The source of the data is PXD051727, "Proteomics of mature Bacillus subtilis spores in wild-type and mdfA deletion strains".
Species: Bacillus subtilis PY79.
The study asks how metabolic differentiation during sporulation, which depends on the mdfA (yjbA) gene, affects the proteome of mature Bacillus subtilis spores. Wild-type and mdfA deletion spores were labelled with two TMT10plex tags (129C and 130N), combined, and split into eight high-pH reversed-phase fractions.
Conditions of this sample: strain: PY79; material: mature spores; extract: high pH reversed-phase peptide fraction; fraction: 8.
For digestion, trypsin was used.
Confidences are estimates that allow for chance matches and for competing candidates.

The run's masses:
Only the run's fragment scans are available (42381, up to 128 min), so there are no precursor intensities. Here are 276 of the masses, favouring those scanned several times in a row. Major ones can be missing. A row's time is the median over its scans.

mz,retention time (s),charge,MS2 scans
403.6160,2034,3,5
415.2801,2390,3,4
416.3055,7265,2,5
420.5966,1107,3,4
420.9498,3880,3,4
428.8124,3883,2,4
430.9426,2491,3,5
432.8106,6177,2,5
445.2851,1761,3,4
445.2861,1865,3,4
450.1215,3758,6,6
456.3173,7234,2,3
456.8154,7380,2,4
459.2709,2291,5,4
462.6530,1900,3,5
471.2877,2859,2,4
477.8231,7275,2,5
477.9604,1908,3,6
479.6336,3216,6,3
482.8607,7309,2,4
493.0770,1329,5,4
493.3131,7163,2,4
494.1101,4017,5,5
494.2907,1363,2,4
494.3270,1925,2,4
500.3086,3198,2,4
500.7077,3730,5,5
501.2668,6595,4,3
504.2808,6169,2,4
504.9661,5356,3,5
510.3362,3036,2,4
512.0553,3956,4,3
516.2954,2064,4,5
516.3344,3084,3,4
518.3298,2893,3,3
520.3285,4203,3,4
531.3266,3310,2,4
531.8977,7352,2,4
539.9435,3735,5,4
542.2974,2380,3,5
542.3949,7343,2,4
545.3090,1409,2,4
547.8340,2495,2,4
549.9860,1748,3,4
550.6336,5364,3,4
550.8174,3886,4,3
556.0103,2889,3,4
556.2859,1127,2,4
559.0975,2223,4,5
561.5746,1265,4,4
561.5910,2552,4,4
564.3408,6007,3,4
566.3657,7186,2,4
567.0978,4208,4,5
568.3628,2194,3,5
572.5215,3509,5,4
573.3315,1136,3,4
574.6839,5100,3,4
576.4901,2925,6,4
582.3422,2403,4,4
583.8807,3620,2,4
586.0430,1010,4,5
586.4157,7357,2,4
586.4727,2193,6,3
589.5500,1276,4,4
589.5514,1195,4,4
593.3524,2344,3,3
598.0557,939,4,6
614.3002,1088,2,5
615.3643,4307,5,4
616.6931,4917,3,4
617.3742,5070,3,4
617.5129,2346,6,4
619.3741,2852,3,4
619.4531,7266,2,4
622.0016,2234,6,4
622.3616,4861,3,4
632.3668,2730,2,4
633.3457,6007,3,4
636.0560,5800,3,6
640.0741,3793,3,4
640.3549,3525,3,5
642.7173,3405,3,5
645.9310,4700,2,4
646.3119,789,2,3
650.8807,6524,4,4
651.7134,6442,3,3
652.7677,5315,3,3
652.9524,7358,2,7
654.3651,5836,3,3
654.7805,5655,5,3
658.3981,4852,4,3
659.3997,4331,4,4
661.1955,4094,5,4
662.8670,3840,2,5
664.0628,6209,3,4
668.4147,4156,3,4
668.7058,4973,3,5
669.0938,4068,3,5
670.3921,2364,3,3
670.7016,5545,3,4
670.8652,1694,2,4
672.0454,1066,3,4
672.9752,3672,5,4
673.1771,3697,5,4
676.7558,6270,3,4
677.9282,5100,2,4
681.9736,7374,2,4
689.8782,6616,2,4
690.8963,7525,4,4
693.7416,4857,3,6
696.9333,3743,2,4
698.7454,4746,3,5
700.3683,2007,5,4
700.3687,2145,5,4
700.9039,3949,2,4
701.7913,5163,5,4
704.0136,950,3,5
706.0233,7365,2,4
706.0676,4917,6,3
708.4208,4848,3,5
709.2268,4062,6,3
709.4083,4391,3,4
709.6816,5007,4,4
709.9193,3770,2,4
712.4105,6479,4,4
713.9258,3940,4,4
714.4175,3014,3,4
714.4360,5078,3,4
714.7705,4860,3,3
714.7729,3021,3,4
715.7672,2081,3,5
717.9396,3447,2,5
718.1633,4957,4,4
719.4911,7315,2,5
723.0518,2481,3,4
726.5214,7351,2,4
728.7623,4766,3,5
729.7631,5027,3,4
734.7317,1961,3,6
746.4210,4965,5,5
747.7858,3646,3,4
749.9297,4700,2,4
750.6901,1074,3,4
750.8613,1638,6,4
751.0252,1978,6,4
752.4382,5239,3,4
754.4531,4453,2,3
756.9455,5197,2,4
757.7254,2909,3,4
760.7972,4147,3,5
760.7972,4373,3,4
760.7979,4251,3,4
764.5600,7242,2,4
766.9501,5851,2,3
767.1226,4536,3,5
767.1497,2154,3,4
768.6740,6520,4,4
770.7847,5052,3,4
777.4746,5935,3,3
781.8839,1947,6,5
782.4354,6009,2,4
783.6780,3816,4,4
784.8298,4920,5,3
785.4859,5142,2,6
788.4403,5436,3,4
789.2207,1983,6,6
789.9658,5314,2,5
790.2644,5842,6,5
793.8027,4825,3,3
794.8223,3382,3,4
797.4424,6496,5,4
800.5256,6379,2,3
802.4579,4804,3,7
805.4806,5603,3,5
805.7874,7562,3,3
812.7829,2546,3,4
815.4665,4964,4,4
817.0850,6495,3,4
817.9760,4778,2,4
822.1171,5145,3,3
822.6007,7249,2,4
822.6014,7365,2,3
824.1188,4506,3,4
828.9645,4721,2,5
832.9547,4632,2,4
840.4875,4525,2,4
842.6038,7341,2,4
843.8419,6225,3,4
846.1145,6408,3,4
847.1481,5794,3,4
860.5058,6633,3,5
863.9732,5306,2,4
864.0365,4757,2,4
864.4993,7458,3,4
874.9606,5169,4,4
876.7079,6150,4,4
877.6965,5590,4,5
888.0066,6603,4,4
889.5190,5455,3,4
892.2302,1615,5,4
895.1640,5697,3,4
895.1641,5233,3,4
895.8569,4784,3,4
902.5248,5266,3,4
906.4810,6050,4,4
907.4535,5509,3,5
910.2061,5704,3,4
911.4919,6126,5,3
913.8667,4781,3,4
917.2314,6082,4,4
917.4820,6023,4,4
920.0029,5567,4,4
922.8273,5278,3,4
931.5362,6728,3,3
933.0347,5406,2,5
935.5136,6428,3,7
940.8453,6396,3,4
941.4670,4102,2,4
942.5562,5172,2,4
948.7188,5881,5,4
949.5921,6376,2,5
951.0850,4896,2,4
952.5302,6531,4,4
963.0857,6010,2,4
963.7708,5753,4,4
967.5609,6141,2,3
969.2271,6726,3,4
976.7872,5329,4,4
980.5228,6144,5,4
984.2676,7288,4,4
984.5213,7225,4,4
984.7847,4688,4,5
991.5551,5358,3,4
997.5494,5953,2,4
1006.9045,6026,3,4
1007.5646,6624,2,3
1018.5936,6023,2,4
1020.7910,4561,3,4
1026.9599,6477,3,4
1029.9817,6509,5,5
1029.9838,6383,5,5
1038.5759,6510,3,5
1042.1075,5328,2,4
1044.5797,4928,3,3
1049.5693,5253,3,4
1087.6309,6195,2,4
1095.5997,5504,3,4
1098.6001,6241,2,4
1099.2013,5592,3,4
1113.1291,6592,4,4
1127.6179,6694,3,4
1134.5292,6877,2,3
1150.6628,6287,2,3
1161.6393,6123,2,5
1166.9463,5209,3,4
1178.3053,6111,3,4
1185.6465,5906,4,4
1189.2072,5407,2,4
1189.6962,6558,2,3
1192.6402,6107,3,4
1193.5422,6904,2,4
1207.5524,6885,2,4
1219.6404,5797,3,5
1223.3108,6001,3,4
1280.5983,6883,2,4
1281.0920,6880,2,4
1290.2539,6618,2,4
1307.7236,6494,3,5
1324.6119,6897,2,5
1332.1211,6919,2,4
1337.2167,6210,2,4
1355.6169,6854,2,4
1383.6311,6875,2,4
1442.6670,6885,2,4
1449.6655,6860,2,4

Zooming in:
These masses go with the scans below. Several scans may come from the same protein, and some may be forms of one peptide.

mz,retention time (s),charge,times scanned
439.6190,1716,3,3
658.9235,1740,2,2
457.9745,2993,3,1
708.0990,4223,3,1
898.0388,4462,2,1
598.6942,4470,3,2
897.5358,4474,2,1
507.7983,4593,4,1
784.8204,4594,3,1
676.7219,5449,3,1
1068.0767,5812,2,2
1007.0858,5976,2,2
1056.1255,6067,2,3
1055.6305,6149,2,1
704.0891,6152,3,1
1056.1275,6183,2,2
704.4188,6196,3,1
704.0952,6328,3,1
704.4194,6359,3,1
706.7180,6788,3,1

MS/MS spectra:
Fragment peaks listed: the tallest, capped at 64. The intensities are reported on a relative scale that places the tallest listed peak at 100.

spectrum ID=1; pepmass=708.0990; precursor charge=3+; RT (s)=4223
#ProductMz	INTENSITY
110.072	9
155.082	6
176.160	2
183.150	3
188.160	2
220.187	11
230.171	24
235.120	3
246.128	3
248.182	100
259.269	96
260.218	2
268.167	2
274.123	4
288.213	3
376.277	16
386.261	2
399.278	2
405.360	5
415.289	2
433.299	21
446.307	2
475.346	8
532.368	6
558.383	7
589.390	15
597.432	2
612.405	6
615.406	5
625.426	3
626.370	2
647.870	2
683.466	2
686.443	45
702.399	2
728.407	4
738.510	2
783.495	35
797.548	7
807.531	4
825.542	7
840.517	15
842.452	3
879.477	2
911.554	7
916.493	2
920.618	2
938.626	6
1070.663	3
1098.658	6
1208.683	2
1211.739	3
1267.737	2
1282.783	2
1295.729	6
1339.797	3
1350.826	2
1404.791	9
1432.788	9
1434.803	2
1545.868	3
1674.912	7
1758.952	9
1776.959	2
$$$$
Matched peaks: y1 +K(+229.16) = 376.277, y2 +G = 433.299, y3 +V = 532.368, y4 +G = 589.390, y5 +P = 686.443, y6 +P = 783.495, y7 +G = 840.517, y8 +A = 911.554, b3 +SLK(+229.16) = 558.383, b4 +G = 615.406, b6 +PI = 825.542, b7 +L = 938.626, b8 +C(+57.02) = 1098.658, b9 +L = 1211.739, b10 +A = 1282.783, b11 +G = 1339.797, y2-H2O = 415.289, b6-H2O = 807.531, b7-H2O = 920.618, a6 = 797.548, a8 = 1070.663, internal-GPI = 268.167, internal-LK(+229.16)GP = 625.426, intact tag = 230.171
Putative peptide: SLK(+229.16)GPILC(+57.02)LAGPPGVGK(+229.16) (confident, 99%)

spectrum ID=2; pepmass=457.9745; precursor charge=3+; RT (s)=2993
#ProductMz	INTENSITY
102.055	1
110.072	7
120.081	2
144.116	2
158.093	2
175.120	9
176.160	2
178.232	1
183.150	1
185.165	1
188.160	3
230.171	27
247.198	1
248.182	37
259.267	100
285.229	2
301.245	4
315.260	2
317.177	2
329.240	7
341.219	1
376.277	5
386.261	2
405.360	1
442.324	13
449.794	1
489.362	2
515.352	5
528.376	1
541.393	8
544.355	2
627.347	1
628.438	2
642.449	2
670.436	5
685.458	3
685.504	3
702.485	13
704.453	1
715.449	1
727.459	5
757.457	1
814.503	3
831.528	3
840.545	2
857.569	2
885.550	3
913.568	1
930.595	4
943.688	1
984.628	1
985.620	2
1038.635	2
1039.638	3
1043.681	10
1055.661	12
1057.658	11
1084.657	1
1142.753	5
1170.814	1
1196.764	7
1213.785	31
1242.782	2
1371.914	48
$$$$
Matched peaks: y1 +R = 175.120, y4 +GLK(+229.16) = 702.485, y5 +E = 831.528, y6 +V = 930.595, y7 +L = 1043.681, b1 +(+229.16)-V = 329.240, b2 +L = 442.324, b3 +V = 541.393, b4 +E = 670.436, b5 +G = 727.459, b6 +L = 840.545, y1-NH3 = 158.093, y2-NH3 = 515.352, y3-NH3 = 628.438, y4-NH3 = 685.458, y5-NH3 = 814.503, y6-NH3 = 913.568, a1 = 301.245, precursor = 1371.914, internal-GLK(+229.16) = 528.376, immonium E = 102.055, intact tag = 230.171
Putative peptide: (+229.16)-VLVEGLK(+229.16)R (confident, 99%)

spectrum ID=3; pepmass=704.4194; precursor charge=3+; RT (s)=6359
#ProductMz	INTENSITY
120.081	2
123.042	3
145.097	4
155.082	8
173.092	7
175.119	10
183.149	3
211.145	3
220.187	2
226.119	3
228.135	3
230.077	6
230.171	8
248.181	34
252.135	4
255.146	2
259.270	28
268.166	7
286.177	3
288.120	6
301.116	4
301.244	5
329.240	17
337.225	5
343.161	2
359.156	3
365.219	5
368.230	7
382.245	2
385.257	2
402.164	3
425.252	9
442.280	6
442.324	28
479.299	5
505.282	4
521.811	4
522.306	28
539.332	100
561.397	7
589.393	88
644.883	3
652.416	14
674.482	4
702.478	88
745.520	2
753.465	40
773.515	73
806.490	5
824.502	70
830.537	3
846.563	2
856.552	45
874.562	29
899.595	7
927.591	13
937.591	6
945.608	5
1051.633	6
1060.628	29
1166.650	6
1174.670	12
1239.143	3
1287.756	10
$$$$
Matched peaks: y1 +R = 175.119, y3 +PL = 385.257, y4 +G = 442.280, y5 +P = 539.332, y6 +I = 652.416, y7 +T = 753.465, y8 +A = 824.502, y9 +L = 937.591, y10 +N = 1051.633, y11 +N(+0.98) = 1166.650, b1 +(+229.16)-V = 329.240, b2 +L = 442.324, b3 +F = 589.393, b4 +I = 702.478, b5 +A = 773.515, b6 +T = 874.562, b7 +A = 945.608, b8 +N(+0.98) = 1060.628, b9 +N = 1174.670, b10 +L = 1287.756, y3-NH3 = 368.230, y4-NH3 = 425.252, y5-NH3 = 522.306, y8-H2O = 806.490, b6-H2O = 856.552, b7-H2O = 927.591, a1 = 301.244, a3 = 561.397, a4 = 674.482, a5 = 745.520, a6 = 846.563, internal-AT-CO = 145.097, internal-PG = 155.082, internal-AT = 173.092, internal-IP-CO = 183.149, internal-IP = 211.145, internal-NL = 228.135, internal-N(+0.98)N = 230.077, internal-PGP = 252.135, internal-IPG = 268.166, internal-IAT = 286.177, internal-TAN(+0.98) = 288.120, internal-AN(+0.98)N = 301.116, internal-N(+0.98)NL = 343.161, internal-ATAN(+0.98) = 359.156, internal-IPGP = 365.219, internal-TAN(+0.98)N = 402.164, immonium F = 120.081, intact tag = 230.171
Putative peptide: (+229.16)-VLFIATAN(+0.98)NLATIPGPLR (confident, 99%)

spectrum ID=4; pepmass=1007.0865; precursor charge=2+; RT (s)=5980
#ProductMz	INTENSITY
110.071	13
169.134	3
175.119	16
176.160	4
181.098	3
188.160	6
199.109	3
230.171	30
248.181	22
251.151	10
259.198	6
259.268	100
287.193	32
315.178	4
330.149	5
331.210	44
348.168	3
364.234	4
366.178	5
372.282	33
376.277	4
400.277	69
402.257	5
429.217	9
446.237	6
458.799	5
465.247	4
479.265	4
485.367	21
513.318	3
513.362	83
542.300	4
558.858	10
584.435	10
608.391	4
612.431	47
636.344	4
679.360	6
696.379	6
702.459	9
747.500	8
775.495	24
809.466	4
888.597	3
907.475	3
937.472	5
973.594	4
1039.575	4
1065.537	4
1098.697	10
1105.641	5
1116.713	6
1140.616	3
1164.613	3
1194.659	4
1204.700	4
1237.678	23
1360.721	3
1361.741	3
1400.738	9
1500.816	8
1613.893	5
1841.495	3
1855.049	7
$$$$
Matched peaks: y1 +R = 175.119, y3 +VG = 331.210, y4 +D = 446.237, y6 +HL = 696.379, y7 +L = 809.466, y9 +MV = 1039.575, y10 +T = 1140.616, y11 +P = 1237.678, y12 +Y = 1400.738, b1 +(+229.16)-G = 287.193, b2 +L = 400.277, b3 +L = 513.362, b4 +V = 612.431, b5 +Y = 775.495, b7 +PT = 973.594, y5-NH3 = 542.300, y6-NH3 = 679.360, a1 = 259.198, a2 = 372.282, a3 = 485.367, a4 = 584.435, a5 = 747.500, internal-PT-H2O = 181.098, internal-PT = 199.109, internal-LH = 251.151, internal-PTM = 330.149, internal-LHL = 364.234, internal-HLD = 366.178, internal-PTMV = 429.217, internal-HLDV = 465.247, internal-LHLD = 479.265, immonium H = 110.071, intact tag = 230.171
Putative peptide: (+229.16)-GLLVYPTMVLHLDVGR as its M+1 isotope (confident, 99%)

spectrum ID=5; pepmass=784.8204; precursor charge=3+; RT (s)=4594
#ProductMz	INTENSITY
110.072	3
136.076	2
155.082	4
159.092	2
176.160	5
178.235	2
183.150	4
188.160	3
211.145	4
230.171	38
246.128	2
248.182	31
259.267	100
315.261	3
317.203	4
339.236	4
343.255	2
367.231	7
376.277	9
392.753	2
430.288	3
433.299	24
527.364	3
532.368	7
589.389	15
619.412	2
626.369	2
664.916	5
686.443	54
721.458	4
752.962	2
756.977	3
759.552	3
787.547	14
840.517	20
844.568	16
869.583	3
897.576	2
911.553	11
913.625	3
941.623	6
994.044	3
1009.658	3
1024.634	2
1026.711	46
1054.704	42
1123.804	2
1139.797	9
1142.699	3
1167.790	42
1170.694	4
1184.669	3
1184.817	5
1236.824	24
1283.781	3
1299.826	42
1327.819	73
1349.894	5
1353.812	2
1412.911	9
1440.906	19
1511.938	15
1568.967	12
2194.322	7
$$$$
Matched peaks: y1 +K(+229.16) = 376.277, y2 +G = 433.299, y3 +V = 532.368, y4 +G = 589.389, y5 +P = 686.443, y7 +GP = 840.517, y8 +A = 911.553, y9 +L = 1024.634, y10 +C(+57.02) = 1184.669, b1 +(+229.16)-S = 317.203, b2 +L = 430.288, b3 +K(+229.16) = 787.547, b4 +G = 844.568, b5 +P = 941.623, b6 +I = 1054.704, b7 +L = 1167.790, b8 +C(+57.02) = 1327.819, b9 +L = 1440.906, b10 +A = 1511.938, b11 +G = 1568.967, a3 = 759.552, a5 = 913.625, a6 = 1026.711, a7 = 1139.797, a8 = 1299.826, a9 = 1412.911, internal-GP = 155.082, internal-PI-CO = 183.150, internal-PI = 211.145, intact tag = 230.171
Putative peptide: (+229.16)-SLK(+229.16)GPILC(+57.02)LAGPPGVGK(+229.16) as its M+1 isotope (confident, 99%)

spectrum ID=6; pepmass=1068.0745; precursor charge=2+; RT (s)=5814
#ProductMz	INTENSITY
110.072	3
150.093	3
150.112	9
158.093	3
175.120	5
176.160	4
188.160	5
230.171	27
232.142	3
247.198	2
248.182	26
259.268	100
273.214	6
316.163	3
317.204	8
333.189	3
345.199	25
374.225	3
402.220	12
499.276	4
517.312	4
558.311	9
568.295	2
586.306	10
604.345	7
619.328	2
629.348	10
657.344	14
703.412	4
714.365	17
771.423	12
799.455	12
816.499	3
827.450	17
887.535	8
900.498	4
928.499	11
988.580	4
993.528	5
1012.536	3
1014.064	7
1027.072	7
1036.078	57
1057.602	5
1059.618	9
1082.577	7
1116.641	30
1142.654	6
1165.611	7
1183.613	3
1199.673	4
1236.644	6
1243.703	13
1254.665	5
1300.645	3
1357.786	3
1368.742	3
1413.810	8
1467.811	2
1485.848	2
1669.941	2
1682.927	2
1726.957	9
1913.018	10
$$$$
Matched peaks: y1 +R = 175.120, y2 +G = 232.142, y3 +T = 333.189, y5 +AL = 517.312, y6 +S = 604.345, y7 +V = 703.412, y8 +L = 816.499, y9 +A = 887.535, y10 +T = 988.580, y11 +A = 1059.618, b1 +(+229.16)-D = 345.199, b2 +G = 402.220, b3 +P = 499.276, b4 +S = 586.306, b5 +A = 657.344, b6 +G = 714.365, b7 +I = 827.450, b8 +T = 928.499, y1-NH3 = 158.093, y3-NH3 = 316.163, y12-CH4SO = 1142.654, y13-CH4SO = 1243.703, y15-CH4SO = 1413.810, b4-H2O = 568.295, b10-CH4SO = 1082.577, b12-CH4SO = 1254.665, b12-H2O = 1300.645, a1 = 317.204, a2 = 374.225, a4 = 558.311, a5 = 629.348, a7 = 799.455, a8 = 900.498, intact tag = 230.171
Putative peptide: (+229.16)-DGPSAGITM(+15.99)ATALVSALTGR as its M+1 isotope (confident, 99%)

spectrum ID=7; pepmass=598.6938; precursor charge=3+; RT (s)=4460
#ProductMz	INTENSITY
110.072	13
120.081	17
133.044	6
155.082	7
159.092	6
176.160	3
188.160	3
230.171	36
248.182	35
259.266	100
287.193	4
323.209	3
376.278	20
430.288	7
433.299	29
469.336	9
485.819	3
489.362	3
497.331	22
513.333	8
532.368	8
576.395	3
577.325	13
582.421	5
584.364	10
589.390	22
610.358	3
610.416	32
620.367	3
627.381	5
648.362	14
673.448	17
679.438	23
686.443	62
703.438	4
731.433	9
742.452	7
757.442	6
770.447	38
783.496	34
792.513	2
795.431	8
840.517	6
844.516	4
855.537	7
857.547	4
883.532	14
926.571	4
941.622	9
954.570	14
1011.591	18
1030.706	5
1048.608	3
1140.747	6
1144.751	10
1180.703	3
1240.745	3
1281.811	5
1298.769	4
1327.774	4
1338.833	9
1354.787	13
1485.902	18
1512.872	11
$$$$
Compared with scan 1, this peptide measures about 328.22 Da lighter. Shared peaks include scan 1's y1, y2, y3, y4, y5, y6 and y7. Shifted by that mass: scan 1's b4 to 287.193 (b1 here), b6 to 497.331 (b3 here), b7 to 610.416 (b4 here), b8 to 770.447 (b5 here), b9 to 883.532 (b6 here).
Matched peaks: y1 +K(+229.16) = 376.278, y2 +G = 433.299, y3 +V = 532.368, y4 +G = 589.390, y5 +P = 686.443, y6 +P = 783.496, y7 +G = 840.517, b1 +(+229.16)-G = 287.193, b3 +PI = 497.331, b4 +L = 610.416, b5 +C(+57.02) = 770.447, b6 +L = 883.532, b7 +A = 954.570, b8 +G = 1011.591, a3 = 469.336, a4 = 582.421, a5 = 742.452, a6 = 855.537, a7 = 926.571, immonium C(cam) = 133.044, intact tag = 230.171
Putative peptide: (+229.16)-GPILC(+57.02)LAGPPGVGK(+229.16) (confident, 99%)

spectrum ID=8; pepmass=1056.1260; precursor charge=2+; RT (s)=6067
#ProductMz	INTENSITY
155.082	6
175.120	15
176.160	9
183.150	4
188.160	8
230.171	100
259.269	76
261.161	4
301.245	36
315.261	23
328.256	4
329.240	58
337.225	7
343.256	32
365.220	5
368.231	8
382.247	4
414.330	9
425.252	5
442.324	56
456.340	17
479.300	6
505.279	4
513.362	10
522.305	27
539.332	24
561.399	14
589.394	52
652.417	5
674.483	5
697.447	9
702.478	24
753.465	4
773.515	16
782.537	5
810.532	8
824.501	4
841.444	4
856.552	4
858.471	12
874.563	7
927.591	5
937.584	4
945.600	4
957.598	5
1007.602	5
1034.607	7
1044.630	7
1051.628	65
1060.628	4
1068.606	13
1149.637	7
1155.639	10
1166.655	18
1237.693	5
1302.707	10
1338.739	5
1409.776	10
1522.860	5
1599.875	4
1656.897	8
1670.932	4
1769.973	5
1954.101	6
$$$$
The same neutral mass as scan 3, in a different charge state, but 5 min earlier. Recurring here: scan 3's y1, y5, y6, y7, y8, y9, y10 and y11.
Matched peaks: y1 +R = 175.120, y5 = 539.332, y6 +I = 652.417, y7 +T = 753.465, y8 +A = 824.501, y9 +L = 937.584, y10 +N = 1051.628, y11 +N(+0.98) = 1166.655, y12 +A = 1237.693, y13 +T = 1338.739, y14 +A = 1409.776, y15 +I = 1522.860, b1 +(+229.16)-V = 329.240, b2 +L = 442.324, b3 +F = 589.394, b4 +I = 702.478, b5 +A = 773.515, b6 +T = 874.563, b7 +A = 945.600, b8 +N(+0.98) = 1060.628, y3-NH3 = 368.231, y4-NH3 = 425.252, y5-NH3 = 522.305, y10-NH3 = 1034.607, y11-NH3 = 1149.637, b6-H2O = 856.552, b7-H2O = 927.591, a1 = 301.245, a2 = 414.330, a3 = 561.399, a4 = 674.483, internal-PG = 155.082, internal-LF = 261.161, internal-IPGP = 365.220, intact tag = 230.171
Putative peptide: (+229.16)-VLFIATAN(+0.98)NLATIPGPLR (confident, 99%)

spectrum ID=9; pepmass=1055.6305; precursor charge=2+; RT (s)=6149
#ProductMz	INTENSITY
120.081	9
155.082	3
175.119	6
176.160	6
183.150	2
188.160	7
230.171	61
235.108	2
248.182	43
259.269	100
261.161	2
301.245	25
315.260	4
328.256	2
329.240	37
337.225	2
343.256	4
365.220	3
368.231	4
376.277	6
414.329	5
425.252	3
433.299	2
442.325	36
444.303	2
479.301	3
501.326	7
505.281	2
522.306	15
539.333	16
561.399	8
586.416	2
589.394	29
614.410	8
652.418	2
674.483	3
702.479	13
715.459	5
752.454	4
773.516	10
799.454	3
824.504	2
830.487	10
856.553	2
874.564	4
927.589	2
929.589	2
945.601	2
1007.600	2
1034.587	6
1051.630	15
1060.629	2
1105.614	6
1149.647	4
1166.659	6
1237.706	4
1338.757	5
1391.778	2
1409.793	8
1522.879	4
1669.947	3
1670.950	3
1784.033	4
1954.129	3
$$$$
Compared with scan 3, this peptide measures about 0.99 Da lighter. The peaks in common include that scan's b5, b6, b7, y1, y5, y6, y8 and y10.
Matched peaks: y1 +R = 175.119, y5 = 539.333, y6 +I = 652.418, y8 +AT = 824.504, y10 +NL = 1051.630, b1 +(+229.16)-V = 329.240, b2 +L = 442.325, b3 +F = 589.394, b4 +I = 702.479, b5 +A = 773.516, b6 +T = 874.564, b7 +A = 945.601, y3-NH3 = 368.231, y4-NH3 = 425.252, y5-NH3 = 522.306, y14-NH3 = 1391.778, b6-H2O = 856.553, b7-H2O = 927.589, a1 = 301.245, a2 = 414.329, a3 = 561.399, a4 = 674.483, internal-PG = 155.082, internal-LF = 261.161, internal-IPGP = 365.220, immonium F = 120.081, intact tag = 230.171
Putative peptide: (+229.16)-VLFIATANNLATIPGPLR (confident, 99%)

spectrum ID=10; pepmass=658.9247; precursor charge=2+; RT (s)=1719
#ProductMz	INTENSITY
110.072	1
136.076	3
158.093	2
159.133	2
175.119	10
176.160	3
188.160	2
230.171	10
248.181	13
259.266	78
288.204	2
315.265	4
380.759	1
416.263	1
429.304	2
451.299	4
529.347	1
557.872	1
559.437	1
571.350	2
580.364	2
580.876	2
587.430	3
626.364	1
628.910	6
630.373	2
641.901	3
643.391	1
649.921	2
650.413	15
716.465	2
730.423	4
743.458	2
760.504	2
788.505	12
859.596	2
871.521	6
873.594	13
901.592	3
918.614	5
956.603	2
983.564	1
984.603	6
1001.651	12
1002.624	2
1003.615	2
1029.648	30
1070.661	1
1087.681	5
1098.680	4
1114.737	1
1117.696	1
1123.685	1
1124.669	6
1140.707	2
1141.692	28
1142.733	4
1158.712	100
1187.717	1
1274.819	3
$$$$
Matched peaks: y1 +R = 175.119, y2 +L = 288.204, y3 +Q = 416.263, y4 +L = 529.347, y5 +N = 643.391, y6 +S = 730.423, b1 +(+229.16)-K(+229.16) = 587.430, b3 +SN = 788.505, b4 +L = 901.592, b4++ = 451.299, b5 +Q = 1029.648, b6 +L = 1142.733, y1-NH3 = 158.093, y5-NH3 = 626.364, a1 = 559.437, a3 = 760.504, a4 = 873.594, a5 = 1001.651, a6 = 1114.737, precursor-H2O++ = 649.921, precursor-NH3++ = 650.413, intact tag = 230.171
Putative peptide: (+229.16)-K(+229.16)SNLQLR (confident, 99%)

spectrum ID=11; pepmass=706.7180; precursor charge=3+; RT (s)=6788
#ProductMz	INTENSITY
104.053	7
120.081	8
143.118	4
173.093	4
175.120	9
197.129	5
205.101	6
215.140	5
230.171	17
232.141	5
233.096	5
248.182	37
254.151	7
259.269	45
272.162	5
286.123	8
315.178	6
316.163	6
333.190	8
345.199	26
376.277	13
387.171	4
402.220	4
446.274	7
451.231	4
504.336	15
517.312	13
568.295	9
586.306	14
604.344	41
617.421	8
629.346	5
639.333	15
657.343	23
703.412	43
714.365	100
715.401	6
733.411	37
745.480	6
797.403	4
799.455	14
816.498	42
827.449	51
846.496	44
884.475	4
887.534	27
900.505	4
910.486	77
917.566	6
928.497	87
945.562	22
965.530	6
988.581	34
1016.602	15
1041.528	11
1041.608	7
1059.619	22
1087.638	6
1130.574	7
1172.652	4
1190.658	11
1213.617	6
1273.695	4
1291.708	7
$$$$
Matched peaks: y1 +R = 175.120, y2 +G = 232.141, y3 +T = 333.190, y4 +L = 446.274, y5 +A = 517.312, y6 +S = 604.344, y7 +V = 703.412, y8 +L = 816.498, y9 +A = 887.534, y10 +T = 988.581, y11 +A = 1059.619, y12 +M = 1190.658, y13 +T = 1291.708, b1 +(+229.16)-D = 345.199, b2 +G = 402.220, b4 +PS = 586.306, b5 +A = 657.343, b6 +G = 714.365, b7 +I = 827.449, b8 +T = 928.497, b10 +MA = 1130.574, y3-H2O = 315.178, y3-NH3 = 316.163, y11-H2O = 1041.608, y12-H2O = 1172.652, y13-H2O = 1273.695, b4-H2O = 568.295, b5-H2O = 639.333, b8-H2O = 910.486, b9-H2O = 1041.528, b11-H2O = 1213.617, a5 = 629.346, a7 = 799.455, a8 = 900.505, internal-AT = 173.093, internal-IT-H2O = 197.129, internal-TM-CO = 205.101, internal-IT = 215.140, internal-TM = 233.096, internal-GIT-H2O = 254.151, internal-GIT = 272.162, immonium M = 104.053, intact tag = 230.171
Putative peptide: (+229.16)-DGPSAGITMATALVSALTGR (confident, 99%)

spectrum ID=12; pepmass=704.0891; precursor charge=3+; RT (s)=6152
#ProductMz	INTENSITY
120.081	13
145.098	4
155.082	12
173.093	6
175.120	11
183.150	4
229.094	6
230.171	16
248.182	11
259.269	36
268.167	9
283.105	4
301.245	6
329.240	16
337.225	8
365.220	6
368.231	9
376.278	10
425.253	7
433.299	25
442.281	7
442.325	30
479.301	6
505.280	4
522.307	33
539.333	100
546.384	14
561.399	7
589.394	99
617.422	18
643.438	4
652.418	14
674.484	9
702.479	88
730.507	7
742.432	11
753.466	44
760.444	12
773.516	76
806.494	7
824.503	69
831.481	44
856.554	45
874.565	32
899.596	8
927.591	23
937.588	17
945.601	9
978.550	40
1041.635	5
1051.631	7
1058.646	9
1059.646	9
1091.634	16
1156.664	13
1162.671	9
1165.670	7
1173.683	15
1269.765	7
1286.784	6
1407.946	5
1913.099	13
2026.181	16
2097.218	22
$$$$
Same neutral mass as scan 9, at another charge and at about the same time. Recurring here: scan 9's b5, b6, b7, y1, y5, y6, y8 and y10.
Matched peaks: y1 +R = 175.120, y4 +GPL = 442.281, y5 +P = 539.333, y6 +I = 652.418, y7 +T = 753.466, y8 +A = 824.503, y9 +L = 937.588, y10 +N = 1051.631, y11 +N = 1165.670, b1 +(+229.16)-V = 329.240, b2 +L = 442.325, b3 +F = 589.394, b4 +I = 702.479, b5 +A = 773.516, b6 +T = 874.565, b7 +A = 945.601, b8 +N = 1059.646, b9 +N = 1173.683, b10 +L = 1286.784, y3-NH3 = 368.231, y4-NH3 = 425.253, y5-NH3 = 522.307, y8-H2O = 806.494, b6-H2O = 856.554, b7-H2O = 927.591, b8-H2O = 1041.635, b9-NH3 = 1156.664, a1 = 301.245, a3 = 561.399, a4 = 674.484, internal-AT-CO = 145.098, internal-PG = 155.082, internal-AT = 173.093, internal-NN = 229.094, internal-IPG = 268.167, internal-IPGP = 365.220, immonium F = 120.081, intact tag = 230.171
Putative peptide: (+229.16)-VLFIATANNLATIPGPLR (confident, 99%)

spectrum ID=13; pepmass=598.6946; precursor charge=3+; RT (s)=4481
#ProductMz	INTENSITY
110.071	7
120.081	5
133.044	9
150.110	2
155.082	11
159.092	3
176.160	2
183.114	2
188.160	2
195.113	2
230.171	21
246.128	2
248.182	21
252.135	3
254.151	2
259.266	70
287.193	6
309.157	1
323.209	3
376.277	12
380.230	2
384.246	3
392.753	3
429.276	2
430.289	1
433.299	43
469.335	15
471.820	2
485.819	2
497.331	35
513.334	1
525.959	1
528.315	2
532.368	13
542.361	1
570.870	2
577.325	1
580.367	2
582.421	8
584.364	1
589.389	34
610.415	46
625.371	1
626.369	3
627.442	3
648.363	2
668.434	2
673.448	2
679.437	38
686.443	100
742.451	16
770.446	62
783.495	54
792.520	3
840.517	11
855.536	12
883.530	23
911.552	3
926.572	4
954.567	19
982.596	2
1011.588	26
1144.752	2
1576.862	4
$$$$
The same precursor as scan 7 and at about the same time. The peaks in common include scan 7's b8, y1, y2, y3, y4, y5, y6 and y7.
Matched peaks: y1 +K(+229.16) = 376.277, y2 +G = 433.299, y3 +V = 532.368, y4 +G = 589.389, y5 +P = 686.443, y6 +P = 783.495, y7 +G = 840.517, y8 +A = 911.552, b1 +(+229.16)-G = 287.193, b2 +P = 384.246, b3 +I = 497.331, b4 +L = 610.415, b5 +C(+57.02) = 770.446, b6 +L = 883.530, b7 +A = 954.567, b8 +G = 1011.588, a3 = 469.335, a4 = 582.421, a5 = 742.451, a6 = 855.536, a7 = 926.572, internal-GP = 155.082, internal-PP = 195.113, internal-GPP = 252.135, internal-PGV = 254.151, internal-GPPG = 309.157, immonium C(cam) = 133.044, intact tag = 230.171
Putative peptide: (+229.16)-GPILC(+57.02)LAGPPGVGK(+229.16) (confident, 99%)

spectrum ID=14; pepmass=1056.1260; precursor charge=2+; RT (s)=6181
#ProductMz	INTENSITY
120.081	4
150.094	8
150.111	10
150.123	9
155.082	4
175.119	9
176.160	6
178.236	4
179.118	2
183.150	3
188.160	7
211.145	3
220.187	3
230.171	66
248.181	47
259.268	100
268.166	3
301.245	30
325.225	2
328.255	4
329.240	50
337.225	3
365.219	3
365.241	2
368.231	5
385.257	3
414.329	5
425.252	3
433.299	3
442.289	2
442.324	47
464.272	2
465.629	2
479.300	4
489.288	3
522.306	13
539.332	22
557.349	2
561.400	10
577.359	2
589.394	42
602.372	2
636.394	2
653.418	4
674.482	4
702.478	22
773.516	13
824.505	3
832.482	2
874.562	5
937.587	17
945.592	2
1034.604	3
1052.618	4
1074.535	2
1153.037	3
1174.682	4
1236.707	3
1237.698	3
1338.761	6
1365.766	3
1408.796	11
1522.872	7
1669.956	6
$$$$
Same precursor as scan 8, but 2 min later. A modification may sit on another residue here, which would move the fragments between the two sites. Recurring here: that scan's b7, y1, y5, y8, y9, y12, y13 and y15.
Matched peaks: y1 +R = 175.119, y3 +PL = 385.257, y5 +PG = 539.332, y8 +ATI = 824.505, y9 +L = 937.587, y10 +N(+0.98) = 1052.618, y12 +AN = 1237.698, y13 +T = 1338.761, y15 +IA = 1522.872, b1 +(+229.16)-V = 329.240, b2 +L = 442.324, b3 +F = 589.394, b4 +I = 702.478, b5 +A = 773.516, b6 +T = 874.562, b7 +A = 945.592, b9 +NN(+0.98) = 1174.682, y3-NH3 = 368.231, y4-NH3 = 425.252, y5-NH3 = 522.306, y10-H2O = 1034.604, a1 = 301.245, a2 = 414.329, a3 = 561.400, a4 = 674.482, internal-PG = 155.082, internal-IP-CO = 183.150, internal-IP = 211.145, internal-IPG = 268.166, internal-IPGP = 365.219, immonium F = 120.081, intact tag = 230.171
Putative peptide: (+229.16)-VLFIATANN(+0.98)LATIPGPLR (probable, 95%)

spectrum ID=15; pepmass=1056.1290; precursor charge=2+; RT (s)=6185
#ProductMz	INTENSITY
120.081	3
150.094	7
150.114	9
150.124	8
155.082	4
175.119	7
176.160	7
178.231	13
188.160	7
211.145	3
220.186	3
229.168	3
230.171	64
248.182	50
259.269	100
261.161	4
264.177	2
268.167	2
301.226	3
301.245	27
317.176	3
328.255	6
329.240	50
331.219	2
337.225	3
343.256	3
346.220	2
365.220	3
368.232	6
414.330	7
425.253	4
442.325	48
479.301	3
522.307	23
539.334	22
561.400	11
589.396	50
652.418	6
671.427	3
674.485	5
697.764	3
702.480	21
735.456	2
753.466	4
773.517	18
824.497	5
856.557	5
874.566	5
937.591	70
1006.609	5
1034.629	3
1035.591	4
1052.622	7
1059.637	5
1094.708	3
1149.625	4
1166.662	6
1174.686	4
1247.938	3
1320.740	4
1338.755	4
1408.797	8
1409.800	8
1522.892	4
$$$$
The same precursor as scan 8, but 2 min later. A modification may sit on another residue here, which would move the fragments between the two sites. Recurring here: that scan's y1, y5, y6, y7, y8, y9, y11 and y13.
Matched peaks: y1 +R = 175.119, y5 = 539.334, y6 +I = 652.418, y7 +T = 753.466, y8 +A = 824.497, y9 +L = 937.591, y10 +N(+0.98) = 1052.622, y11 +N = 1166.662, y13 +TA = 1338.755, b1 +(+229.16)-V = 329.240, b2 +L = 442.325, b3 +F = 589.396, b4 +I = 702.480, b5 +A = 773.517, b6 +T = 874.566, b8 +AN = 1059.637, b9 +N(+0.98) = 1174.686, y3-NH3 = 368.232, y4-NH3 = 425.253, y5-NH3 = 522.307, y7-H2O = 735.456, y10-NH3 = 1035.591, y11-NH3 = 1149.625, y13-H2O = 1320.740, b6-H2O = 856.557, a1 = 301.245, a2 = 414.330, a3 = 561.400, a4 = 674.485, internal-PG = 155.082, internal-IP = 211.145, internal-LF = 261.161, internal-IPG = 268.167, internal-IPGP = 365.220, immonium F = 120.081, intact tag = 230.171
Putative peptide: (+229.16)-VLFIATANN(+0.98)LATIPGPLR (confident, 99%)

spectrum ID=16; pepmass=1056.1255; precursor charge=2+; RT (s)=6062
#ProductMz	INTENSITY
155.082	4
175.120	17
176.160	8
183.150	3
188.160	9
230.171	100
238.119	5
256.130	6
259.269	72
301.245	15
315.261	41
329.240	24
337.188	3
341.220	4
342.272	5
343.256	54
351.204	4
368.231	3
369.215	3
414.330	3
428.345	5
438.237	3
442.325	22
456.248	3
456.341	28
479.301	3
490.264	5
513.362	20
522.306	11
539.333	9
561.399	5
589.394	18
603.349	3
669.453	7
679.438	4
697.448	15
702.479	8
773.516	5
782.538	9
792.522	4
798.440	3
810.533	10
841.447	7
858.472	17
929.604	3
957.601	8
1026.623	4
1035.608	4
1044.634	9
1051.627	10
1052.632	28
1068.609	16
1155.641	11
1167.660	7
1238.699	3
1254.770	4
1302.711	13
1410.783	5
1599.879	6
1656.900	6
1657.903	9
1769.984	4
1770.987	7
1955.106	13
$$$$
The same neutral mass as scan 3, in a different charge state, but 5 min earlier. The peaks in common include that scan's b1, b2, b3, b4, b5, y1, y5 and y10.
Matched peaks: y1 +R = 175.120, y5 = 539.333, y10 = 1051.627, b1 +(+229.16)-V = 329.240, b2 +L = 442.325, b3 +F = 589.394, b4 +I = 702.479, b5 +A = 773.516, y3-NH3 = 368.231, y5-NH3 = 522.306, a1 = 301.245, a2 = 414.330, a3 = 561.399, intact tag = 230.171
Putative peptide: (+229.16)-VLFIATAN(+0.98)NLATIPGPLR (likely, 70%); alternatively (+229.16)-VLFIATANNLATIPGPLR as its M+1 isotope (unlikely, 10%); alternatively (+229.16)-VLFIATANN(+0.98)LATIPGPLR (unlikely, 5%)
The 1 Da shift has two readings: isotope or deamidation.

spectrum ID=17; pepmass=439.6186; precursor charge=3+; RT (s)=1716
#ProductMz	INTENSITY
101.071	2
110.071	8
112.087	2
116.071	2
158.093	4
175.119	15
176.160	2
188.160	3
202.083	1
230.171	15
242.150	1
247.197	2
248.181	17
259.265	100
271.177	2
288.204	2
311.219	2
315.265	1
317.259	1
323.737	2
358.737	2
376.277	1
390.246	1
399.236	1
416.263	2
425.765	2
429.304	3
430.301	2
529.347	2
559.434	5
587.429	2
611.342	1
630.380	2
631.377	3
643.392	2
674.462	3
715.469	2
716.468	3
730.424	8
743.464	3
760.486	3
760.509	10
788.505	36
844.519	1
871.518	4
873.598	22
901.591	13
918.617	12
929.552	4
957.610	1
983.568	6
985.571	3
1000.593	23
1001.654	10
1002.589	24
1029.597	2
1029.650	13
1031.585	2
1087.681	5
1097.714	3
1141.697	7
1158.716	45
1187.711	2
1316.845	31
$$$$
Same neutral mass as scan 10, in a different charge state and at about the same time. Recurring here: that scan's b4, b5, y1, y2, y3, y4, y5 and y6.
Matched peaks: y1 +R = 175.119, y2 +L = 288.204, y3 +Q = 416.263, y4 +L = 529.347, y5 +N = 643.392, y6 +S = 730.424, b1 +(+229.16)-K(+229.16) = 587.429, b2 +S = 674.462, b3 +N = 788.505, b4 +L = 901.591, b5 +Q = 1029.650, y1-NH3 = 158.093, y2-NH3 = 271.177, y3-NH3 = 399.236, a1 = 559.434, a3 = 760.509, a4 = 873.598, a5 = 1001.654, precursor = 1316.845, immonium Q = 101.071, immonium R-NH3 = 112.087, intact tag = 230.171
Putative peptide: (+229.16)-K(+229.16)SNLQLR (confident, 99%)

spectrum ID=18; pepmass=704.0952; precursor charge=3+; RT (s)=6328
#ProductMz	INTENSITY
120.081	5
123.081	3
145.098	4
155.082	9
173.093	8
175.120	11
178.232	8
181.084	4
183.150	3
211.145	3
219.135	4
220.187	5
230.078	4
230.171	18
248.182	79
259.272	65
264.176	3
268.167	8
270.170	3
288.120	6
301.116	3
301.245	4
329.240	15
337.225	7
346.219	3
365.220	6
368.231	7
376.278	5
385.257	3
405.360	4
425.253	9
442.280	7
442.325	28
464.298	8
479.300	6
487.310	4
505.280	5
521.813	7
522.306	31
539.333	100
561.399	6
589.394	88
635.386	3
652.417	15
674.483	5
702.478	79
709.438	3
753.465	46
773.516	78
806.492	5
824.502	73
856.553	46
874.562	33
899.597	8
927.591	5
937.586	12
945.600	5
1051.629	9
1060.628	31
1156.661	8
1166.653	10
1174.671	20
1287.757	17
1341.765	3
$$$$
The same neutral mass as scan 9, in a different charge state, but 3 min later. Recurring here: scan 9's b5, b6, b7, y1, y5, y6, y8 and y10.
Matched peaks: y1 +R = 175.120, y3 +PL = 385.257, y4 +G = 442.280, y5 +P = 539.333, y5++ = 270.170, y6 +I = 652.417, y7 +T = 753.465, y8 +A = 824.502, y9 +L = 937.586, y10 +N = 1051.629, b1 +(+229.16)-V = 329.240, b2 +L = 442.325, b3 +F = 589.394, b4 +I = 702.478, b5 +A = 773.516, b6 +T = 874.562, b7 +A = 945.600, y3-NH3 = 368.231, y4-NH3 = 425.253, y5-NH3 = 522.306, y6-NH3 = 635.386, y8-H2O = 806.492, b6-H2O = 856.553, b7-H2O = 927.591, b9-NH3 = 1156.661, a1 = 301.245, a3 = 561.399, a4 = 674.483, internal-AT-CO = 145.098, internal-PG = 155.082, internal-AT = 173.093, internal-IP-CO = 183.150, internal-IP = 211.145, internal-IPG = 268.167, internal-IPGP = 365.220, immonium F = 120.081, intact tag = 230.171
Putative peptide: (+229.16)-VLFIATANNLATIPGPLR (probable, 90%)

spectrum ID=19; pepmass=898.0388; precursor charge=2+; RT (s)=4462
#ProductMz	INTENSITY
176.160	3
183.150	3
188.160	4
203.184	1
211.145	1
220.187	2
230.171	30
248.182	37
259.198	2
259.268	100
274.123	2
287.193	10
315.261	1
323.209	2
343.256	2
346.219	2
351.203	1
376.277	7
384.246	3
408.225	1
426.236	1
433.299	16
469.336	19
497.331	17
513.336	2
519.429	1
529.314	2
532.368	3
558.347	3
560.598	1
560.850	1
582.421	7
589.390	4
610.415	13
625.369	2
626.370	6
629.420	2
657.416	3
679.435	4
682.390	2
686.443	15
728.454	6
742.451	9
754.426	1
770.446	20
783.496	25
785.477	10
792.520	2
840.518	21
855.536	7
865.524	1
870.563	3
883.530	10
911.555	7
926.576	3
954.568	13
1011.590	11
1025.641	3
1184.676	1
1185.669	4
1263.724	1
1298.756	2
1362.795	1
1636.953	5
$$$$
Matched peaks: y1 +K(+229.16) = 376.277, y2 +G = 433.299, y3 +V = 532.368, y4 +G = 589.390, y5 +P = 686.443, y6 +P = 783.496, y7 +G = 840.518, y8 +A = 911.555, y10 +C(+57.02)L = 1184.676, b1 +(+229.16)-G = 287.193, b2 +P = 384.246, b3 +I = 497.331, b4 +L = 610.415, b5 +C(+57.02) = 770.446, b6 +L = 883.530, b7 +A = 954.568, b8 +G = 1011.590, b6-H2O = 865.524, a1 = 259.198, a3 = 469.336, a4 = 582.421, a5 = 742.451, a6 = 855.536, a7 = 926.576, internal-PI-CO = 183.150, internal-PI = 211.145, internal-LC(+57.02) = 274.123, internal-PPGV = 351.203, internal-PPGVG = 408.225, intact tag = 230.171, y10 iso1 = 1185.669
Putative peptide: (+229.16)-GPILC(+57.02)LAGPPGVGK(+229.16) as its M+1 isotope (confident, 99%)

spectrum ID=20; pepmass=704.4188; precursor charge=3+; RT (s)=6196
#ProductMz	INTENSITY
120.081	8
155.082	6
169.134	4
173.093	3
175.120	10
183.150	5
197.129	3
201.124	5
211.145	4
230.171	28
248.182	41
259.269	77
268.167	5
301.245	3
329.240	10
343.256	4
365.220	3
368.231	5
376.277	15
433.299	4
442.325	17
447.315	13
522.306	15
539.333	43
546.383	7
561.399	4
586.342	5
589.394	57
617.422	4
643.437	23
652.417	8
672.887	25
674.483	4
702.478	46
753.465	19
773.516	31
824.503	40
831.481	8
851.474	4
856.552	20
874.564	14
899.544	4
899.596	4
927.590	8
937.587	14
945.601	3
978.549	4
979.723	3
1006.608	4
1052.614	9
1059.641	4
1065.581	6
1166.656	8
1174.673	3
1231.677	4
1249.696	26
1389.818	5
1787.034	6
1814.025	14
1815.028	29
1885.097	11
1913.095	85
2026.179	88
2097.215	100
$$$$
Same precursor as scan 3, but 3 min earlier. A modification may sit on another residue here, which would move the fragments between the two sites. Recurring here: scan 3's b9, y1, y5, y6, y7, y8, y9 and y11.
Matched peaks: y1 +R = 175.120, y5 = 539.333, y6 +I = 652.417, y7 +T = 753.465, y8 +A = 824.503, y9 +L = 937.587, y10 +N(+0.98) = 1052.614, y11 +N = 1166.656, b1 +(+229.16)-V = 329.240, b2 +L = 442.325, b3 +F = 589.394, b4 +I = 702.478, b5 +A = 773.516, b6 +T = 874.564, b7 +A = 945.601, b8 +N = 1059.641, b9 +N(+0.98) = 1174.673, y3-NH3 = 368.231, y5-NH3 = 522.306, b6-H2O = 856.552, b7-H2O = 927.590, a1 = 301.245, a3 = 561.399, a4 = 674.483, internal-IPG = 268.167, internal-IPGP = 365.220, immonium F = 120.081, intact tag = 230.171
Putative peptide: (+229.16)-VLFIATANN(+0.98)LATIPGPLR (confident, 99%)

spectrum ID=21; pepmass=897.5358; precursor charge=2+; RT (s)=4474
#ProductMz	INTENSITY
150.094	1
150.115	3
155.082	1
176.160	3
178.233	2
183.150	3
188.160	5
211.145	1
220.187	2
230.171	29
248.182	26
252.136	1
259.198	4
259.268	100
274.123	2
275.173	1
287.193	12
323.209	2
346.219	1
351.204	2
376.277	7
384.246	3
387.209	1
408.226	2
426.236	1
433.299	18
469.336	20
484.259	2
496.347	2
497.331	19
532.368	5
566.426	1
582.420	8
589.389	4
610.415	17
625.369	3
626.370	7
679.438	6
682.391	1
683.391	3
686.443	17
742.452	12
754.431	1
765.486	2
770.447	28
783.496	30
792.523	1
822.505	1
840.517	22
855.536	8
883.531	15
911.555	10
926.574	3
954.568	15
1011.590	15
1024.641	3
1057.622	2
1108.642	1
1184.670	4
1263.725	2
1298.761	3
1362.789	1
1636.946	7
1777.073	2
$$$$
Same neutral mass as scan 7, at another charge and at about the same time. Shared peaks include that scan's b8, y1, y2, y3, y4, y5, y6 and y7.
Matched peaks: y1 +K(+229.16) = 376.277, y2 +G = 433.299, y3 +V = 532.368, y4 +G = 589.389, y5 +P = 686.443, y6 +P = 783.496, y7 +G = 840.517, y8 +A = 911.555, y9 +L = 1024.641, y10 +C(+57.02) = 1184.670, b1 +(+229.16)-G = 287.193, b2 +P = 384.246, b3 +I = 497.331, b4 +L = 610.415, b5 +C(+57.02) = 770.447, b6 +L = 883.531, b7 +A = 954.568, b8 +G = 1011.590, b9 +P = 1108.642, a1 = 259.198, a3 = 469.336, a4 = 582.420, a5 = 742.452, a6 = 855.536, a7 = 926.574, internal-GP = 155.082, internal-PI-CO = 183.150, internal-PI = 211.145, internal-GPP = 252.136, internal-LC(+57.02) = 274.123, internal-PPGV = 351.204, internal-ILC(+57.02) = 387.209, internal-PPGVG = 408.226, internal-PILC(+57.02) = 484.259, intact tag = 230.171
Putative peptide: (+229.16)-GPILC(+57.02)LAGPPGVGK(+229.16) (confident, 99%)

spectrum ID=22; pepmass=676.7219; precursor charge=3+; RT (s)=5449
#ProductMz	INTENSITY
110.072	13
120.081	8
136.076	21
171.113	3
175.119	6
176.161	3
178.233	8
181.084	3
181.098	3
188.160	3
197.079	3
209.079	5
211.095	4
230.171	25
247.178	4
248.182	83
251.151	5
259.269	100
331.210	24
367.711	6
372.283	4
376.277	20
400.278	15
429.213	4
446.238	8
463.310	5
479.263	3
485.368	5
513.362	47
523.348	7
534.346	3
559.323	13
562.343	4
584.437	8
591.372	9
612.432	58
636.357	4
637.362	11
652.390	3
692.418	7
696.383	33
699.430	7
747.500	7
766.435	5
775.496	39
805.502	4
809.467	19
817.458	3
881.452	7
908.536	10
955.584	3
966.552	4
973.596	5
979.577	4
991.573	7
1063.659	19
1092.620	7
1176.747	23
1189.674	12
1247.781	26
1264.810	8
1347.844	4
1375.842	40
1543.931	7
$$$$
Matched peaks: y1 +R = 175.119, y3 +VG = 331.210, y4 +D = 446.238, y5 +L = 559.323, y6 +H = 696.383, y7 +L = 809.467, y8 +V = 908.536, b2 +(+229.16)-GL = 400.278, b3 +L = 513.362, b4 +V = 612.432, b5 +Y = 775.496, b7 +PT = 973.596, y4-NH3 = 429.213, y9-CH4SO = 991.573, y10-CH4SO = 1092.620, y11-CH4SO = 1189.674, b7-H2O = 955.584, a2 = 372.283, a3 = 485.368, a4 = 584.437, a5 = 747.500, internal-LHLD = 479.263, immonium H = 110.072, immonium Y = 136.076, intact tag = 230.171
Putative peptide: (+229.16)-GLLVYPTM(+15.99)VLHLDVGR (confident, 99%)

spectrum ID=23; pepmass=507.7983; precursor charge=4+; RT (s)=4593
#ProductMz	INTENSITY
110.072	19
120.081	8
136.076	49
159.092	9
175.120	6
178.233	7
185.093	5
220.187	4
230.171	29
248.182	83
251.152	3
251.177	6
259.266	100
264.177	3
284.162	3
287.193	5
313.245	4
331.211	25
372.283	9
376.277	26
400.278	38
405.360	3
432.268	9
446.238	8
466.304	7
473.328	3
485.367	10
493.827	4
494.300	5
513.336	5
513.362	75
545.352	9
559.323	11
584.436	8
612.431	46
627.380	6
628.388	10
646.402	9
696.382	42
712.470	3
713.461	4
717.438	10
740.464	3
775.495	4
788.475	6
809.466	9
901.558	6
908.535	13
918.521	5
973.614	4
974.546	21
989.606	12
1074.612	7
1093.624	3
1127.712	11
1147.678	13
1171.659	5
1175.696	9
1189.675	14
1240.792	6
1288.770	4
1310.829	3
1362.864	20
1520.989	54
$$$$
The same neutral mass as scan 22, at another charge, but 14 min earlier. Recurring here: scan 22's b5, y1, y3, y4, y5, y6, y7 and y8.
Matched peaks: y1 +R = 175.120, y3 +VG = 331.211, y4 +D = 446.238, y5 +L = 559.323, y6 +H = 696.382, y7 +L = 809.466, y8 +V = 908.535, b1 +(+229.16)-G = 287.193, b2 +L = 400.278, b3 +L = 513.362, b4 +V = 612.431, b5 +Y = 775.495, y11-CH4SO = 1189.675, b15-H2O++ = 918.521, a2 = 372.283, a3 = 485.367, a4 = 584.436, immonium H = 110.072, immonium Y = 136.076, intact tag = 230.171
Putative peptide: (+229.16)-GLLVYPTM(+15.99)VLHLDVGR (probable, 90%)

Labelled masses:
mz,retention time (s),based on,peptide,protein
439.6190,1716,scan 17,(+229.16)-K(+229.16)SNLQLR,lon1
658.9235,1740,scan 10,(+229.16)-K(+229.16)SNLQLR,lon1
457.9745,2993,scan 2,(+229.16)-VLVEGLK(+229.16)R,lon1
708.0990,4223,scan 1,SLK(+229.16)GPILC(+57.02)LAGPPGVGK(+229.16),lon1
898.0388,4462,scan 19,(+229.16)-GPILC(+57.02)LAGPPGVGK(+229.16) as its M+1 isotope,lon1
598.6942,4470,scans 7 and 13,(+229.16)-GPILC(+57.02)LAGPPGVGK(+229.16),lon1
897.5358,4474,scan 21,(+229.16)-GPILC(+57.02)LAGPPGVGK(+229.16),lon1
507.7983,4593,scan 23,(+229.16)-GLLVYPTM(+15.99)VLHLDVGR,lon1
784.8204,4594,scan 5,(+229.16)-SLK(+229.16)GPILC(+57.02)LAGPPGVGK(+229.16) as its M+1 isotope,lon1
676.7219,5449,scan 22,(+229.16)-GLLVYPTM(+15.99)VLHLDVGR,lon1
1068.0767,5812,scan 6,(+229.16)-DGPSAGITM(+15.99)ATALVSALTGR as its M+1 isotope,lon1
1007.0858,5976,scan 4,(+229.16)-GLLVYPTMVLHLDVGR as its M+1 isotope,lon1
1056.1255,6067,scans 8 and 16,(+229.16)-VLFIATAN(+0.98)NLATIPGPLR,lon1
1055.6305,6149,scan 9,(+229.16)-VLFIATANNLATIPGPLR,lon1
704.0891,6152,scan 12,(+229.16)-VLFIATANNLATIPGPLR,lon1
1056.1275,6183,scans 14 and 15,(+229.16)-VLFIATANN(+0.98)LATIPGPLR,lon1
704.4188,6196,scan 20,(+229.16)-VLFIATANN(+0.98)LATIPGPLR,lon1
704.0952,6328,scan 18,(+229.16)-VLFIATANNLATIPGPLR,lon1
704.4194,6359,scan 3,(+229.16)-VLFIATAN(+0.98)NLATIPGPLR,lon1
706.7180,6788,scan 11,(+229.16)-DGPSAGITMATALVSALTGR,lon1

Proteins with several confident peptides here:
- Scans 1, 2, 3, 4, 5, 6, 7, 8, 9, 10, 11, 12, 13, 14, 15, 16, 17, 18, 19, 20, 21, 22 and 23: 7 peptides of Lon protease 1 (lon1, P37945). These scans cover residues 16-31, 88-95, 344-360, 464-481, 517-523 and 674-693 of its 774 residues.